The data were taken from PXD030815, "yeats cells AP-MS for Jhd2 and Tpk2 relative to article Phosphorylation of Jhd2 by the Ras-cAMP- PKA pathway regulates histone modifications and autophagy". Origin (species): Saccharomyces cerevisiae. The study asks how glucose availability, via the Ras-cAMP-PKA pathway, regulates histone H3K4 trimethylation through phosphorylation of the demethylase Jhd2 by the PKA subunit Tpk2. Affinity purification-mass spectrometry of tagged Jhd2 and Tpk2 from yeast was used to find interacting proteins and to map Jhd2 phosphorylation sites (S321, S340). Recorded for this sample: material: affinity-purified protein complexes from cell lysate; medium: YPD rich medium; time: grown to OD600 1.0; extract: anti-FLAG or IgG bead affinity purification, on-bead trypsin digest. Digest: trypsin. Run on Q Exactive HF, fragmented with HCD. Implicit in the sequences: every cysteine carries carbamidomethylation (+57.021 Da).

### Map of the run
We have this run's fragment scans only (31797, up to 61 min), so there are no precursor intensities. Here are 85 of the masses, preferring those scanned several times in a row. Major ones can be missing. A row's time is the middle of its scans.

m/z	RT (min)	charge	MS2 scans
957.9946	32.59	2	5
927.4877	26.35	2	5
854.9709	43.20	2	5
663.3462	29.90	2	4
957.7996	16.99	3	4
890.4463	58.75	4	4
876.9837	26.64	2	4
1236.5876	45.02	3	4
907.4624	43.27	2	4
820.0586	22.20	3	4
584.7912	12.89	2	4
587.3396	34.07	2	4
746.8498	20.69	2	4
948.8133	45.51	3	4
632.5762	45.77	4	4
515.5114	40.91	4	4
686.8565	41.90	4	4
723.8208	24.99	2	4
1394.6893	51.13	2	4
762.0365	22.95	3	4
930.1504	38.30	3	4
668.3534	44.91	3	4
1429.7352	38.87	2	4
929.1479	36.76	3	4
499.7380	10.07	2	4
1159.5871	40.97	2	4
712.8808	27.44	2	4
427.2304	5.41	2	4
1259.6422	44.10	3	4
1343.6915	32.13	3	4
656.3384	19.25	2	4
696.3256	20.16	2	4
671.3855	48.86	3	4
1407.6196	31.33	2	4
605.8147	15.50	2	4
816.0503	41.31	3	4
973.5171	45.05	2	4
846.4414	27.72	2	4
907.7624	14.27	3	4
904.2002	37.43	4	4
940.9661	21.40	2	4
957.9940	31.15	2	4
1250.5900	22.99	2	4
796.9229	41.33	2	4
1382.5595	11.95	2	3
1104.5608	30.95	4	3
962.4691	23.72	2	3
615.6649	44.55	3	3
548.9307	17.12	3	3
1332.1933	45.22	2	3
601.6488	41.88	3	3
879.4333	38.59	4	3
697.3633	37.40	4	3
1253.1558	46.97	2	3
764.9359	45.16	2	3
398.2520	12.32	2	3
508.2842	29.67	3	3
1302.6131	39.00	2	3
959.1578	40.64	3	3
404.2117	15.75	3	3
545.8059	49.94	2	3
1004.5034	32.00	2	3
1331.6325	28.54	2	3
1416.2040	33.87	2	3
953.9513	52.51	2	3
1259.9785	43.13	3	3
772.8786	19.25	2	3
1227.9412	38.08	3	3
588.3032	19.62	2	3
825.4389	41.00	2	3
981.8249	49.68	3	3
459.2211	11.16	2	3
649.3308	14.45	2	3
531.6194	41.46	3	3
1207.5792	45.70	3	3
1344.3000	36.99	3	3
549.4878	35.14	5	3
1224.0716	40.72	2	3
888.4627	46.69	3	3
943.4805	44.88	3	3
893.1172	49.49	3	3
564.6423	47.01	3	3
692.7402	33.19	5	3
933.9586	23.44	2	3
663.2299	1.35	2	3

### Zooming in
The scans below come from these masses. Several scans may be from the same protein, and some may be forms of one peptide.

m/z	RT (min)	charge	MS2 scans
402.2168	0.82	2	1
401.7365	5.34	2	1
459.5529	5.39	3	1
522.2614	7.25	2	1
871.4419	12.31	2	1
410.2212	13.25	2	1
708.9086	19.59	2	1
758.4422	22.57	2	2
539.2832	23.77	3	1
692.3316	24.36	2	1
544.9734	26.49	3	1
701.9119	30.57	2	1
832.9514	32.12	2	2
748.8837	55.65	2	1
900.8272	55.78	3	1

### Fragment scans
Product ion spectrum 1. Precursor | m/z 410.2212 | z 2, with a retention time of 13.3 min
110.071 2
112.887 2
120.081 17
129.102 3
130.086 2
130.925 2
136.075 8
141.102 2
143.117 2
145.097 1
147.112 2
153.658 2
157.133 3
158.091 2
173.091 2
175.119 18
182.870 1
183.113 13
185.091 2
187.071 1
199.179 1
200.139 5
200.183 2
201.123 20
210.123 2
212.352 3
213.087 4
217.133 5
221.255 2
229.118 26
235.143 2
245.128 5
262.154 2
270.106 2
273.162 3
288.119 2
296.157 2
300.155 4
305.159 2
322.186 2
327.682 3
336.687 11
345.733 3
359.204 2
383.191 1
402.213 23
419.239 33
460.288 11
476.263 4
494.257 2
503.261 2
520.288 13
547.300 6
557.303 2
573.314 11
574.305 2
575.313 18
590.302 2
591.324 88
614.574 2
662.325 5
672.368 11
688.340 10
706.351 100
Putative peptide: IDATPFR
ID confidence: almost certain
From: Small ribosomal subunit protein eS8A (RPS8A, P0CX39)
Peaks accounted for: 120.08 Imm-F, 145.10 internal AT-CO, 158.09 y1-NH3, 173.09 internal AT, 175.12 y1, 187.07 internal DA, 201.12 a2, 217.13 internal PF-CO, 229.12 b2, 245.13 internal PF, 270.11 internal DAT-H2O, 288.12 internal DAT, 300.16 b3, 305.16 y2-NH3, 322.19 y2, 383.19 b4-H2O, 402.21 y3-NH3, 419.24 y3, 503.26 y4-NH3, 520.29 y4, 573.31 y5-H2O, 591.32 y5, 688.34 y6-H2O, 706.35 y6

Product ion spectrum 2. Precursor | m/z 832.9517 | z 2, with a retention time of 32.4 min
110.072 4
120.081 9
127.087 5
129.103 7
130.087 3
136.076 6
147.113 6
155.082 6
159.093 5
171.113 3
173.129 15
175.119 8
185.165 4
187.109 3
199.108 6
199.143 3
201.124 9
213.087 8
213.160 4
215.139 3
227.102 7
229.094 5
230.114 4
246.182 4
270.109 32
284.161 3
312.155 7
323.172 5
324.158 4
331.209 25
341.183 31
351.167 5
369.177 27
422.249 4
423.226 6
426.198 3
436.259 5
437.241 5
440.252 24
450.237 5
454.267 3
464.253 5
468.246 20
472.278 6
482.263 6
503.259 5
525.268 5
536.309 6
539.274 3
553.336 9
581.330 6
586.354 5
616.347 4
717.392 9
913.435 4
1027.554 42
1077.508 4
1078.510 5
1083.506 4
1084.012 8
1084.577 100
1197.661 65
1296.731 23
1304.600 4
Putative peptide: GPDVVIGPNVTIGDGVR
ID confidence: almost certain
From: Mannose-1-phosphate guanyltransferase (PSA1, P41940)
Peaks accounted for: 127.09 a2, 155.08 b2, 171.11 internal IG, 173.13 internal VT-CO, 175.12 y1, 185.17 internal VI-CO, 199.14 internal VV, 201.12 internal VT, 213.09 internal PD, 213.16 internal VI, 215.14 internal TI, 270.11 b3, 312.16 internal PDV, 331.21 y3, 341.18 a4, 351.17 b4-H2O, 369.18 b4, 440.25 a5, 450.24 b5-H2O, 468.25 b5, 503.26 y5, 553.34 a6, 581.33 b6, 616.35 y6, 717.39 y7, 1027.55 y10, 1084.58 y11, 1197.66 y12, 1296.73 y13

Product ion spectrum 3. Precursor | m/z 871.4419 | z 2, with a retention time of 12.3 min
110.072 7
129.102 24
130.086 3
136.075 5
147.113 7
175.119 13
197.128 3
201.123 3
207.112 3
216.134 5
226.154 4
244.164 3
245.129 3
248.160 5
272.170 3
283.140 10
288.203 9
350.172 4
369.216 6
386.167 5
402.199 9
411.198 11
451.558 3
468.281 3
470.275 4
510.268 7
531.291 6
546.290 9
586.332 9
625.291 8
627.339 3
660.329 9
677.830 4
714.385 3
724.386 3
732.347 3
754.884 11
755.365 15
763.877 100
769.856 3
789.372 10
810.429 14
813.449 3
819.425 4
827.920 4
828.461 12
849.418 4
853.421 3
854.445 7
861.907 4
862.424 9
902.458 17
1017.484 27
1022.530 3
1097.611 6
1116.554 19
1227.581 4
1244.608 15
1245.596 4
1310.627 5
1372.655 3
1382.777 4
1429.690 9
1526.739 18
Putative peptide: SKPGQQVDLEENEIR
ID confidence: almost certain
From: Serine/threonine-protein phosphatase PP1-2 (GLC7, P32598)
Peaks accounted for: 175.12 y1, 216.13 b2, 226.15 internal KP, 283.14 internal PGQ, 288.20 y2, 411.20 internal PGQQ, 510.27 internal PGQQV, 531.29 y4, 625.29 internal PGQQVD, 660.33 y5, 677.83 y11-H2O²⁺, 755.37 y13-NH3²⁺, 763.88 y13²⁺, 789.37 y6, 827.92 y14²⁺, 862.42 prec-H2O²⁺, 902.46 y7, 1017.48 y8, 1116.55 y9, 1227.58 y10-NH3, 1244.61 y10, 1372.66 y11, 1429.69 y12, 1526.74 y13

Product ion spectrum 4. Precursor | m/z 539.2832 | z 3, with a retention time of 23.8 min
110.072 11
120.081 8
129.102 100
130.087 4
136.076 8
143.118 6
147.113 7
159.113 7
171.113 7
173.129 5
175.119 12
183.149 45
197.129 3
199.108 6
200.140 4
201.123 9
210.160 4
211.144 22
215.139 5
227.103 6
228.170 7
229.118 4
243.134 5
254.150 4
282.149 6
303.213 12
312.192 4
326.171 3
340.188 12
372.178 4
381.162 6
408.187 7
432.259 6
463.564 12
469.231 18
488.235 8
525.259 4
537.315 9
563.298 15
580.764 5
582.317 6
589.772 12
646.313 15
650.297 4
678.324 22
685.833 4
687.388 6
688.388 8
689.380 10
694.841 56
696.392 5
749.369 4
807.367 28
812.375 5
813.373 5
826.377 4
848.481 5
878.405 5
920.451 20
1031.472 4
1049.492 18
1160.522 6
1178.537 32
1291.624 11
Putative peptide: KVPLEELEDMEKR
ID confidence: almost certain
From: UPF0303 protein YBR137W (YBR137W, P38276)
Peaks accounted for: 175.12 y1, 197.13 internal VP, 210.16 b2-H2O, 211.14 b2-NH3, 215.14 internal LE-CO, 228.17 b2, 243.13 internal LE, 282.15 y4²⁺, 303.21 y2, 340.19 b6-NH3²⁺, 372.18 internal LEE, 432.26 y3, 463.56 y11³⁺, 469.23 internal PLEE, 563.30 y4, 580.76 y9-H2O²⁺, 582.32 internal PLEEL, 589.77 y9²⁺, 646.31 y10²⁺, 678.32 y5, 685.83 y11-H2O²⁺, 694.84 y11²⁺, 696.39 b6, 807.37 y6, 920.45 y7, 1049.49 y8, 1160.52 y9-H2O, 1178.54 y9, 1291.62 y10

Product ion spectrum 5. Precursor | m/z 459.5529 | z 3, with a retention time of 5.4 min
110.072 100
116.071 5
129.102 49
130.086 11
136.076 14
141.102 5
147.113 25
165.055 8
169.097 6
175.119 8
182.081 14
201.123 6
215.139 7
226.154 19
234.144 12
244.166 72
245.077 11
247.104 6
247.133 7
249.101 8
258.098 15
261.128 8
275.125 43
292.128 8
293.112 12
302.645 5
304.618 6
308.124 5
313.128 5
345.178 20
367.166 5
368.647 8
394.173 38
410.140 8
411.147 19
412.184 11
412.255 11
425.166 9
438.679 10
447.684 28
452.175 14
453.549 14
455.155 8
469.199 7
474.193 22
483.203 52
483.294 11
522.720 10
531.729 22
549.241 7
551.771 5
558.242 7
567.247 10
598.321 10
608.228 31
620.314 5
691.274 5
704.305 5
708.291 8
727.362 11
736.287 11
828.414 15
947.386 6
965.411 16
Putative peptide: HHHHTEDAPAPK
ID confidence: almost certain
From: MAP-homologous protein 1 (MHP1, P43638)
Peaks accounted for: 110.07 Imm-H, 129.10 y1-H2O, 130.09 y1-NH3, 141.10 internal AP-CO, 147.11 y1, 169.10 internal AP, 226.15 y2-H2O, 244.17 y2, 245.08 internal ED, 247.13 a2, 275.13 b2, 394.17 b3-H2O, 412.18 b3, 412.26 y4, 438.68 b7-H2O²⁺, 447.68 b7²⁺, 453.55 prec-H2O³⁺, 474.19 b8-H2O²⁺, 483.20 b8²⁺, 483.29 y5, 522.72 b9-H2O²⁺, 531.73 b9²⁺, 549.24 b4, 551.77 y10²⁺, 558.24 b10-H2O²⁺, 567.25 b10²⁺, 598.32 y6, 727.36 y7, 828.41 y8, 947.39 b8-H2O

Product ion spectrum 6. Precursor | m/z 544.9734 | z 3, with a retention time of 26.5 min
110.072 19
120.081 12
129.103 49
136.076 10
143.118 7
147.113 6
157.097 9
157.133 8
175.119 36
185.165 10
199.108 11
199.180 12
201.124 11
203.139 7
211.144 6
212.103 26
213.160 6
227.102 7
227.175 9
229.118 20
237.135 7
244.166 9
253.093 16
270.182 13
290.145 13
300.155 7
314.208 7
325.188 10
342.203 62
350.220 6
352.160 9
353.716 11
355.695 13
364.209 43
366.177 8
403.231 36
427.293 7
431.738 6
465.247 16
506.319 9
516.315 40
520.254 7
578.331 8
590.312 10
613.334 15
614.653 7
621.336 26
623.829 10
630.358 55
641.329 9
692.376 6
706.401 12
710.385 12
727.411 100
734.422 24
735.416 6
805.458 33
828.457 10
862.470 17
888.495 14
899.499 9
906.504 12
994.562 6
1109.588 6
Putative peptide: GVIVHDIATPNLIDR
ID confidence: almost certain
From: Mannose-1-phosphate guanyltransferase (PSA1, P41940)
Peaks accounted for: 110.07 Imm-H, 129.10 a2, 157.10 b2, 175.12 y1, 185.17 internal VI-CO, 199.11 internal TP, 199.18 internal LI-CO, 201.12 internal DI-CO, 212.10 internal PN, 213.16 internal VI, 227.18 internal LI, 229.12 internal DI, 237.14 internal VH, 253.09 internal HD, 270.18 b3, 290.15 y2, 300.16 internal DIA, 325.19 internal PNL, 342.20 internal LID, 350.22 internal IVH, 352.16 internal VHD, 355.70 y6-NH3²⁺, 364.21 y6²⁺, 366.18 internal HDI, 403.23 y3, 465.25 internal IVHD, 516.32 y4, 613.33 y5-NH3, 621.34 b6, 623.83 y11-H2O²⁺, 630.36 y5, 710.39 y6-NH3, 727.41 y6, 734.42 b7, 805.46 b8, 828.46 y7, 888.50 b9-H2O, 899.50 y8, 906.50 b9, 994.56 y9-H2O, 1109.59 y10-H2O

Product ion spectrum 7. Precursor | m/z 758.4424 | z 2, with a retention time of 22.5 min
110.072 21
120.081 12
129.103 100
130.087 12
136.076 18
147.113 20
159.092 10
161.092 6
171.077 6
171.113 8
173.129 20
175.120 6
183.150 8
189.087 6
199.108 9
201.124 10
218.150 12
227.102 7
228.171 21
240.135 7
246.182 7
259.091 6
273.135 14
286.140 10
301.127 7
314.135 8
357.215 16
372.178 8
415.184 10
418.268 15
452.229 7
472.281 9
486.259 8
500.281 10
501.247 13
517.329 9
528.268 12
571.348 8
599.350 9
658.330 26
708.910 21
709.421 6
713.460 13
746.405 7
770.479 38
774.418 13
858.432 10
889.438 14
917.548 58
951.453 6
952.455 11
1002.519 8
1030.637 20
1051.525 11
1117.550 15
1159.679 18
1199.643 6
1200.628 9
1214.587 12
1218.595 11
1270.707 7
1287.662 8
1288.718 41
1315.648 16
Putative peptide: VKEEIFGPVVTVAK
ID confidence: almost certain
From: Magnesium-activated aldehyde dehydrogenase, cytosolic (ALD6, P54115)
Peaks accounted for: 120.08 Imm-F, 129.10 y1-H2O, 130.09 y1-NH3, 147.11 y1, 171.11 internal VA, 201.12 y2-NH3, 218.15 y2, 228.17 b2, 259.09 internal EE, 357.22 b3, 372.18 internal EEI, 418.27 y4, 486.26 b4, 500.28 b9²⁺, 517.33 y5, 571.35 a5, 599.35 b5, 708.91 y13²⁺, 713.46 y7, 746.41 b6, 770.48 y8, 917.55 y9, 1030.64 y10, 1159.68 y11, 1270.71 y12-H2O, 1288.72 y12

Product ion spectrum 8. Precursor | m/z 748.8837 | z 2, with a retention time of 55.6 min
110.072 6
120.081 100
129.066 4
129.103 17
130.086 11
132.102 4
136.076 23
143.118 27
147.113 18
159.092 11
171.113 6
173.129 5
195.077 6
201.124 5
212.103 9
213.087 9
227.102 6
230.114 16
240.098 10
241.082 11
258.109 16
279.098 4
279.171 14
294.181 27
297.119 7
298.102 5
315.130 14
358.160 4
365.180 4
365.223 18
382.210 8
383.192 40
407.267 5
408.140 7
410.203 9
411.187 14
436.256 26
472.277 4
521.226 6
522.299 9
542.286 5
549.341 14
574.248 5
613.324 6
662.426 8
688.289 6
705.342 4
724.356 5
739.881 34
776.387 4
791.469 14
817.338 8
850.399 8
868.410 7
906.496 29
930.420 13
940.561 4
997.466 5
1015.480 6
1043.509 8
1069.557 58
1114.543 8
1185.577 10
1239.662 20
Putative peptide: QEGIYDELLAAFK
ID confidence: almost certain
From: Magnesium-activated aldehyde dehydrogenase, cytosolic (ALD6, P54115)
Peaks accounted for: 120.08 Imm-F, 129.10 y1-H2O, 130.09 y1-NH3, 136.08 Imm-Y, 143.12 internal GI-CO, 147.11 y1, 171.11 internal GI, 230.11 a2, 240.10 b2-H2O, 241.08 b2-NH3, 258.11 b2, 279.10 internal YD, 294.18 y2, 297.12 b3-H2O, 298.10 b3-NH3, 315.13 b3, 358.16 internal DEL, 365.22 y3, 408.14 internal YDE, 410.20 b4-H2O, 411.19 b4-NH3, 436.26 y4, 521.23 internal IYDE, 549.34 y5, 574.25 b5-NH3, 662.43 y6, 688.29 b6-H2O, 739.88 prec-H2O²⁺, 791.47 y7, 817.34 b7-H2O, 906.50 y8, 930.42 b8-H2O, 1043.51 b9-H2O, 1069.56 y9, 1114.54 b10-H2O, 1185.58 b11-H2O, 1239.66 y11

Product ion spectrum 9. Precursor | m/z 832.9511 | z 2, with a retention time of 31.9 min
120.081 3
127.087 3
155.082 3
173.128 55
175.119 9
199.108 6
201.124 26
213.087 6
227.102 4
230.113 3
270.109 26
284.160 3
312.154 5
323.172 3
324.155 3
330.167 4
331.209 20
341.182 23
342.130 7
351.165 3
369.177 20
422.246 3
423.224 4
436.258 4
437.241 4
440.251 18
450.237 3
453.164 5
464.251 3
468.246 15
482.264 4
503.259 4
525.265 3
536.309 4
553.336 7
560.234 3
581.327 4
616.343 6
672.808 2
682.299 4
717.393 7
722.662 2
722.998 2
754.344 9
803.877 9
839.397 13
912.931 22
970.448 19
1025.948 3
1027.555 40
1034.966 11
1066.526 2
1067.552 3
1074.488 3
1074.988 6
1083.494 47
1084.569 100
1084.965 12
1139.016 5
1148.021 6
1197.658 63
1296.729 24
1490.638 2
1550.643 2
The same precursor as scan 2. Shared peaks include that scan's y3, y5, y6, y7, y10, y11, y12 and y13.
Putative peptide: GPDVVIGPNVTIGDGVR
ID confidence: almost certain
From: Mannose-1-phosphate guanyltransferase (PSA1, P41940)
Peaks accounted for: 127.09 a2, 155.08 b2, 173.13 internal VT-CO, 175.12 y1, 201.12 internal VT, 213.09 internal PD, 270.11 b3, 312.15 internal PDV, 331.21 y3, 341.18 a4, 351.17 b4-H2O, 369.18 b4, 440.25 a5, 450.24 b5-H2O, 468.25 b5, 503.26 y5, 553.34 a6, 581.33 b6, 616.34 y6, 717.39 y7, 1027.56 y10, 1067.55 y11-NH3, 1084.57 y11, 1197.66 y12, 1296.73 y13

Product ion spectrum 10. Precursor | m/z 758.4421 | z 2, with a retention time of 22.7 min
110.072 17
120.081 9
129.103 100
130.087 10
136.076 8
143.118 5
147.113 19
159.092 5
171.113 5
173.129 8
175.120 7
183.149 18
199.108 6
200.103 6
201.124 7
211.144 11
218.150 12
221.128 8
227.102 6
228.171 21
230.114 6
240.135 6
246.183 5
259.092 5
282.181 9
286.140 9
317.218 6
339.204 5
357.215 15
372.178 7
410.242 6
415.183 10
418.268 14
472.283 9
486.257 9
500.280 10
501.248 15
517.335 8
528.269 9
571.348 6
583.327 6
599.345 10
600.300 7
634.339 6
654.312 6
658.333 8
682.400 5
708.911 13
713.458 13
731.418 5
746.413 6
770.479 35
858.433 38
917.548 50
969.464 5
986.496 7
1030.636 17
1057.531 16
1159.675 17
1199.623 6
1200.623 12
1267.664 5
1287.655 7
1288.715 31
Same precursor as scan 7 and at about the same time. Recurring here: scan 7's y5, y7, y8, y9, y10, y11, y12 and y13²⁺.
Putative peptide: VKEEIFGPVVTVAK
ID confidence: almost certain
From: Magnesium-activated aldehyde dehydrogenase, cytosolic (ALD6, P54115)
Peaks accounted for: 120.08 Imm-F, 129.10 y1-H2O, 130.09 y1-NH3, 143.12 internal VA-CO, 147.11 y1, 171.11 internal VA, 201.12 y2-NH3, 211.14 b2-NH3, 218.15 y2, 228.17 b2, 259.09 internal EE, 317.22 y3, 339.20 b3-H2O, 357.22 b3, 372.18 internal EEI, 418.27 y4, 486.26 b4, 500.28 b9²⁺, 517.34 y5, 571.35 a5, 599.35 b5, 708.91 y13²⁺, 713.46 y7, 746.41 b6, 770.48 y8, 917.55 y9, 1030.64 y10, 1159.68 y11, 1288.72 y12

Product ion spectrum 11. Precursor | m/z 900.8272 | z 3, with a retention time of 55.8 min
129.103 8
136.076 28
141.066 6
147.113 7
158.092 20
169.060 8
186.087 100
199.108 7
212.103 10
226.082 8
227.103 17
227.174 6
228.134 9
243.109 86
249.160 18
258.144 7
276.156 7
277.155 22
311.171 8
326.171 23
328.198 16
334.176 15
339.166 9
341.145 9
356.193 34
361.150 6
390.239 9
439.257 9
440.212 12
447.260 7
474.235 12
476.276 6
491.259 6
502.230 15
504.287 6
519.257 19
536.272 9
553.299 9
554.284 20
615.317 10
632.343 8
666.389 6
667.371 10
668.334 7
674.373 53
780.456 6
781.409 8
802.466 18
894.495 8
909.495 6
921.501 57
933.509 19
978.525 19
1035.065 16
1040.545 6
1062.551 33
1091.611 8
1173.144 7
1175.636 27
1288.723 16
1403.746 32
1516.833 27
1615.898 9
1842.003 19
Putative peptide: NAGLYILNPEVIDLIEMKPTSIEK
ID confidence: highly likely
From: Mannose-1-phosphate guanyltransferase (PSA1, P41940)
Peaks accounted for: 129.10 y1-H2O, 136.08 Imm-Y, 147.11 y1, 158.09 a2, 169.06 b2-NH3, 186.09 b2, 199.11 internal PT, 212.10 internal NP, 226.08 b3-NH3, 227.10 internal PE, 227.17 internal IL, 228.13 internal LN, 243.11 b3, 249.16 internal LY-CO, 258.14 y2-H2O, 276.16 y2, 277.16 internal LY, 326.17 internal PEV, 328.20 a4, 334.18 internal GLY, 339.17 b4-NH3, 341.15 internal NPE, 356.19 b4, 390.24 internal LYI, 439.26 internal PEVI, 440.21 internal NPEV, 447.26 internal GLYI, 476.28 y4, 491.26 a5, 502.23 b5-NH3, 519.26 b5, 554.28 internal PEVID, 615.32 b6-NH3, 632.34 b6, 667.37 internal PEVIDL, 674.37 y6, 802.47 y7, 921.50 y16²⁺, 933.51 y8, 978.53 y17²⁺, 1035.07 y18²⁺, 1062.55 y9, 1091.61 y19²⁺, 1173.14 y20²⁺, 1175.64 y10, 1288.72 y11, 1403.75 y12, 1516.83 y13, 1615.90 y14, 1842.00 y16

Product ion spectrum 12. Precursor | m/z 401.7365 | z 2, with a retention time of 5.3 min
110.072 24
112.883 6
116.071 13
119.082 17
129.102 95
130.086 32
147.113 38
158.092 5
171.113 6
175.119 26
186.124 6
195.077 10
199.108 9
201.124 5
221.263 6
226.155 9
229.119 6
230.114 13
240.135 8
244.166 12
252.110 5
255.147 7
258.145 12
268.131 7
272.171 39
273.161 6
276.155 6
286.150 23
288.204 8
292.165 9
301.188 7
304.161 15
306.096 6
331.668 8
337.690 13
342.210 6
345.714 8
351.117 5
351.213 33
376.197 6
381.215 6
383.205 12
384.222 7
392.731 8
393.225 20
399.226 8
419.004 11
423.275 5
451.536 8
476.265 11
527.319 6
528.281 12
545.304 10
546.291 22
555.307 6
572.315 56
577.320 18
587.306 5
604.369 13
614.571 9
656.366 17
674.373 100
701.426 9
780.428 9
Relative to scan 11, the neutral mass is about 1898.00 Da lighter. Recurring here: scan 11's y1, y2 and y6.
Putative peptide: KPTSIEK
ID confidence: highly likely
From: Mannose-1-phosphate guanyltransferase (PSA1, P41940)
Peaks accounted for: 129.10 y1-H2O, 130.09 y1-NH3, 147.11 y1, 199.11 b4-NH3²⁺, 226.16 b2, 258.15 y2-H2O, 276.16 y2, 337.69 y6²⁺, 392.73 prec-H2O²⁺, 393.23 prec-NH3²⁺, 399.23 internal PTSI, 527.32 b5, 577.32 y5, 656.37 b6, 674.37 y6

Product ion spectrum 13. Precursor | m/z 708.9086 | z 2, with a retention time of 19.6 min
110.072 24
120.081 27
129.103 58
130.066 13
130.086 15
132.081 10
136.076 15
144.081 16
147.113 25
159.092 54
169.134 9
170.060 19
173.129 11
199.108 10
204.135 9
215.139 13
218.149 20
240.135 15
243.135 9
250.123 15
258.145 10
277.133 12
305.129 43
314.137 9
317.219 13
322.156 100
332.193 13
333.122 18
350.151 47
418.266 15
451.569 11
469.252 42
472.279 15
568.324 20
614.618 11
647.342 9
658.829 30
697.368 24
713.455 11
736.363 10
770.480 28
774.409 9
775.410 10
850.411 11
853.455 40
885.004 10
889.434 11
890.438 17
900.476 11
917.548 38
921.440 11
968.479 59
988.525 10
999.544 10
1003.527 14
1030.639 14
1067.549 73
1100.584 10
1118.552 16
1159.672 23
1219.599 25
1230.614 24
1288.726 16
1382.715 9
Compared with scan 10, the neutral mass is about 99.07 Da lighter. Shared peaks include scan 10's y3, y4, y7, y8, y9, y10, y11 and y12. Shifted by that mass: scan 10's b3 to 258.15 (b2 here), b6 to 647.34 (b5 here).
Putative peptide: KEEIFGPVVTVAK
ID confidence: almost certain
From: Magnesium-activated aldehyde dehydrogenase, cytosolic (ALD6, P54115)
Peaks accounted for: 120.08 Imm-F, 129.10 y1-H2O, 130.09 y1-NH3, 147.11 y1, 218.15 y2, 240.14 b2-H2O, 258.15 b2, 317.22 y3, 418.27 y4, 647.34 b5, 713.46 y7, 770.48 y8, 900.48 b8, 917.55 y9, 999.54 b9, 1030.64 y10, 1100.58 b10, 1159.67 y11, 1288.73 y12

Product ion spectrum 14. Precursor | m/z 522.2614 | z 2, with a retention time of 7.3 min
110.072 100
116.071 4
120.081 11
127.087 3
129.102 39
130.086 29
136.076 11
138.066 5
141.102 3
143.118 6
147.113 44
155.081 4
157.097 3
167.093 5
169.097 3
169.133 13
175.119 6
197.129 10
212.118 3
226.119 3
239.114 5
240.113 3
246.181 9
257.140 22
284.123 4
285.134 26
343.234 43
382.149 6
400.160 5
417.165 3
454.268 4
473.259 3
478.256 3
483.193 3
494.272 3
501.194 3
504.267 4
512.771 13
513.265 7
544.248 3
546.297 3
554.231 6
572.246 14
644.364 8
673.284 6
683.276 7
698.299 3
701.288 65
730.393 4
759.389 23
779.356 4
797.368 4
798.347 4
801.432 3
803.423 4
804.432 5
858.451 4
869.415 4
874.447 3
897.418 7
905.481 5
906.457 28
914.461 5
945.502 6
Putative peptide: HFDTAEPVK
ID confidence: almost certain
From: Magnesium-activated aldehyde dehydrogenase, cytosolic (ALD6, P54115)
Peaks accounted for: 110.07 Imm-H, 120.08 Imm-F, 129.10 y1-H2O, 130.09 y1-NH3, 147.11 y1, 169.13 internal PV-CO, 197.13 internal PV, 246.18 y2, 257.14 a2, 285.13 b2, 343.23 y3, 382.15 b3-H2O, 400.16 b3, 417.17 internal DTAE, 454.27 y4-H2O, 544.25 a5, 554.23 b5-H2O, 572.25 b5, 644.36 y6, 683.28 b6-H2O, 701.29 b6, 759.39 y7, 798.35 b7, 869.42 a8, 897.42 b8, 906.46 y8

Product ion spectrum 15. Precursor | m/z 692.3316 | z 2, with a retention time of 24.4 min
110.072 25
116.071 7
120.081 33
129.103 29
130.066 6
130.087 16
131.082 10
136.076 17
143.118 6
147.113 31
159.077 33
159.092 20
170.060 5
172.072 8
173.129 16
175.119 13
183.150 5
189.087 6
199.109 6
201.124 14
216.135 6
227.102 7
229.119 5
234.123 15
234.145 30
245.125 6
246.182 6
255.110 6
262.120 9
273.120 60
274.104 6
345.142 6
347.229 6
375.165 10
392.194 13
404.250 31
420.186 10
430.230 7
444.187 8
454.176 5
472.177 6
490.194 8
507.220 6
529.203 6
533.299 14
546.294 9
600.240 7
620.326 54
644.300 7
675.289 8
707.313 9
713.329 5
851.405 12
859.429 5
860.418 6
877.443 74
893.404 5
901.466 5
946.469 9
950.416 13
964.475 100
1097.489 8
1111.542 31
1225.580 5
Putative peptide: TGNFSWASEGISK
ID confidence: almost certain
From: Small ribosomal subunit protein eS8A (RPS8A, P0CX39)
Peaks accounted for: 120.08 Imm-F, 129.10 y1-H2O, 130.09 y1-NH3, 131.08 a2, 147.11 y1, 159.08 b2, 159.09 Imm-W, 172.07 internal GN, 173.13 internal IS-CO, 201.12 internal IS, 216.14 y2-H2O, 234.12 internal NF-CO, 234.15 y2, 245.13 a3, 255.11 b3-H2O, 262.12 internal NF, 273.12 b3, 274.10 internal SEG, 345.14 internal ASEG, 347.23 y3, 392.19 a4, 404.25 y4, 420.19 b4, 490.19 b5-NH3, 507.22 b5, 533.30 y5, 620.33 y6, 675.29 b6-H2O, 859.43 y8-H2O, 860.42 y8-NH3, 877.44 y8, 946.47 y9-H2O, 964.48 y9, 1111.54 y10, 1225.58 y11

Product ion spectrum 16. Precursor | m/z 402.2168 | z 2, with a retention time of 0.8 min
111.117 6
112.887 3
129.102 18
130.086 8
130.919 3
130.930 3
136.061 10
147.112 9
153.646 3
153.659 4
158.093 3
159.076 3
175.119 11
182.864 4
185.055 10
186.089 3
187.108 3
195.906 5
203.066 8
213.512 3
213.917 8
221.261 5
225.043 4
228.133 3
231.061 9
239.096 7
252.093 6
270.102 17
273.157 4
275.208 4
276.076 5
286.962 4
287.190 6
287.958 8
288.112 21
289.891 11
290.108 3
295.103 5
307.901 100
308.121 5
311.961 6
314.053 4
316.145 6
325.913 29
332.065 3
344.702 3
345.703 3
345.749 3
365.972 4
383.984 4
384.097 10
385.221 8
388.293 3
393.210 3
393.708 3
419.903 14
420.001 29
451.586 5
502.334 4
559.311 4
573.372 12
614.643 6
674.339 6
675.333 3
Putative peptide: DDANIKK
ID confidence: highly likely
From: Magnesium-activated aldehyde dehydrogenase, cytosolic (ALD6, P54115)
Peaks accounted for: 129.10 y1-H2O, 130.09 y1-NH3, 147.11 y1, 203.07 a2, 231.06 b2, 275.21 y2, 287.19 y5²⁺, 344.70 y6²⁺, 388.29 y3, 393.21 prec-H2O²⁺, 393.71 prec-NH3²⁺, 502.33 y4, 573.37 y5

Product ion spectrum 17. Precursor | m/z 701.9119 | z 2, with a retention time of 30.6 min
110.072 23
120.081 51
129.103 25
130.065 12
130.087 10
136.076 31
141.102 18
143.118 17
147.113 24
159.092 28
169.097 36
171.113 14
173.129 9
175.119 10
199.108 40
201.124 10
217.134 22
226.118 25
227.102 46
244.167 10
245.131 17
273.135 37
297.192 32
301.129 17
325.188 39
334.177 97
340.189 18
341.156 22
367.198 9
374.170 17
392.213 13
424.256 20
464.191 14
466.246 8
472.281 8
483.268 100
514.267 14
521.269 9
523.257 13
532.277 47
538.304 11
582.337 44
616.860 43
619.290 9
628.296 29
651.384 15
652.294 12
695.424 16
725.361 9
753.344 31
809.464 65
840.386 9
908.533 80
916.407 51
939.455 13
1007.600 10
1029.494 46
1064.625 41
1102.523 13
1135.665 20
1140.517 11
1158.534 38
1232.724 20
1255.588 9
Putative peptide: GIPAGVVNIVPGPGR
ID confidence: almost certain
From: Magnesium-activated aldehyde dehydrogenase, cytosolic (ALD6, P54115)
Peaks accounted for: 143.12 a2, 171.11 b2, 175.12 y1, 226.12 internal PAG, 325.19 internal PAGV, 424.26 internal NIVP, 466.25 y5-NH3, 483.27 y5, 582.34 y6, 616.86 y13²⁺, 695.42 y7, 809.46 y8, 908.53 y9, 1007.60 y10, 1064.63 y11, 1135.67 y12, 1232.72 y13

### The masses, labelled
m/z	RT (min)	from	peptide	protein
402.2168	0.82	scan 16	DDANIKK	ALD6
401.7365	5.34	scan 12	KPTSIEK	PSA1
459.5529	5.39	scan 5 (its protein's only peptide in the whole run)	HHHHTEDAPAPK	MHP1 (rests on one peptide)
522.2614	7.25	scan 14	HFDTAEPVK	ALD6
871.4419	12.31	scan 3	SKPGQQVDLEENEIR	GLC7
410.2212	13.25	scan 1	IDATPFR	RPS8A
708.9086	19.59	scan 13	KEEIFGPVVTVAK	ALD6
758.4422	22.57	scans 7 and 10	VKEEIFGPVVTVAK	ALD6
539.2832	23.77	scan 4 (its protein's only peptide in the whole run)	KVPLEELEDMEKR	YBR137W (rests on one peptide)
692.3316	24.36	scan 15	TGNFSWASEGISK	RPS8A
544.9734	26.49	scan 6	GVIVHDIATPNLIDR	PSA1
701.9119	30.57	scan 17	GIPAGVVNIVPGPGR	ALD6
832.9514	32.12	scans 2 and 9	GPDVVIGPNVTIGDGVR	PSA1
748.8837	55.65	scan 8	QEGIYDELLAAFK	ALD6
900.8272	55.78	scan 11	NAGLYILNPEVIDLIEMKPTSIEK	PSA1

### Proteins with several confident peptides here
- Scans 1 and 15: 2 peptides of Small ribosomal subunit protein eS8A (RPS8A, P0CX39). These scans cover residues 62-74 and 104-110 of its 200 residues.
- Scans 2, 6, 9, 11 and 12: 4 peptides of Mannose-1-phosphate guanyltransferase (PSA1, P41940). These scans cover residues 145-159, 173-196 and 270-286 of its 361 residues.
- Scans 7, 8, 10, 13, 14, 16 and 17: 6 peptides of Magnesium-activated aldehyde dehydrogenase, cytosolic (ALD6, P54115). These scans cover residues 5-13, 216-230, 283-289, 315-327 and 401-414 of its 500 residues.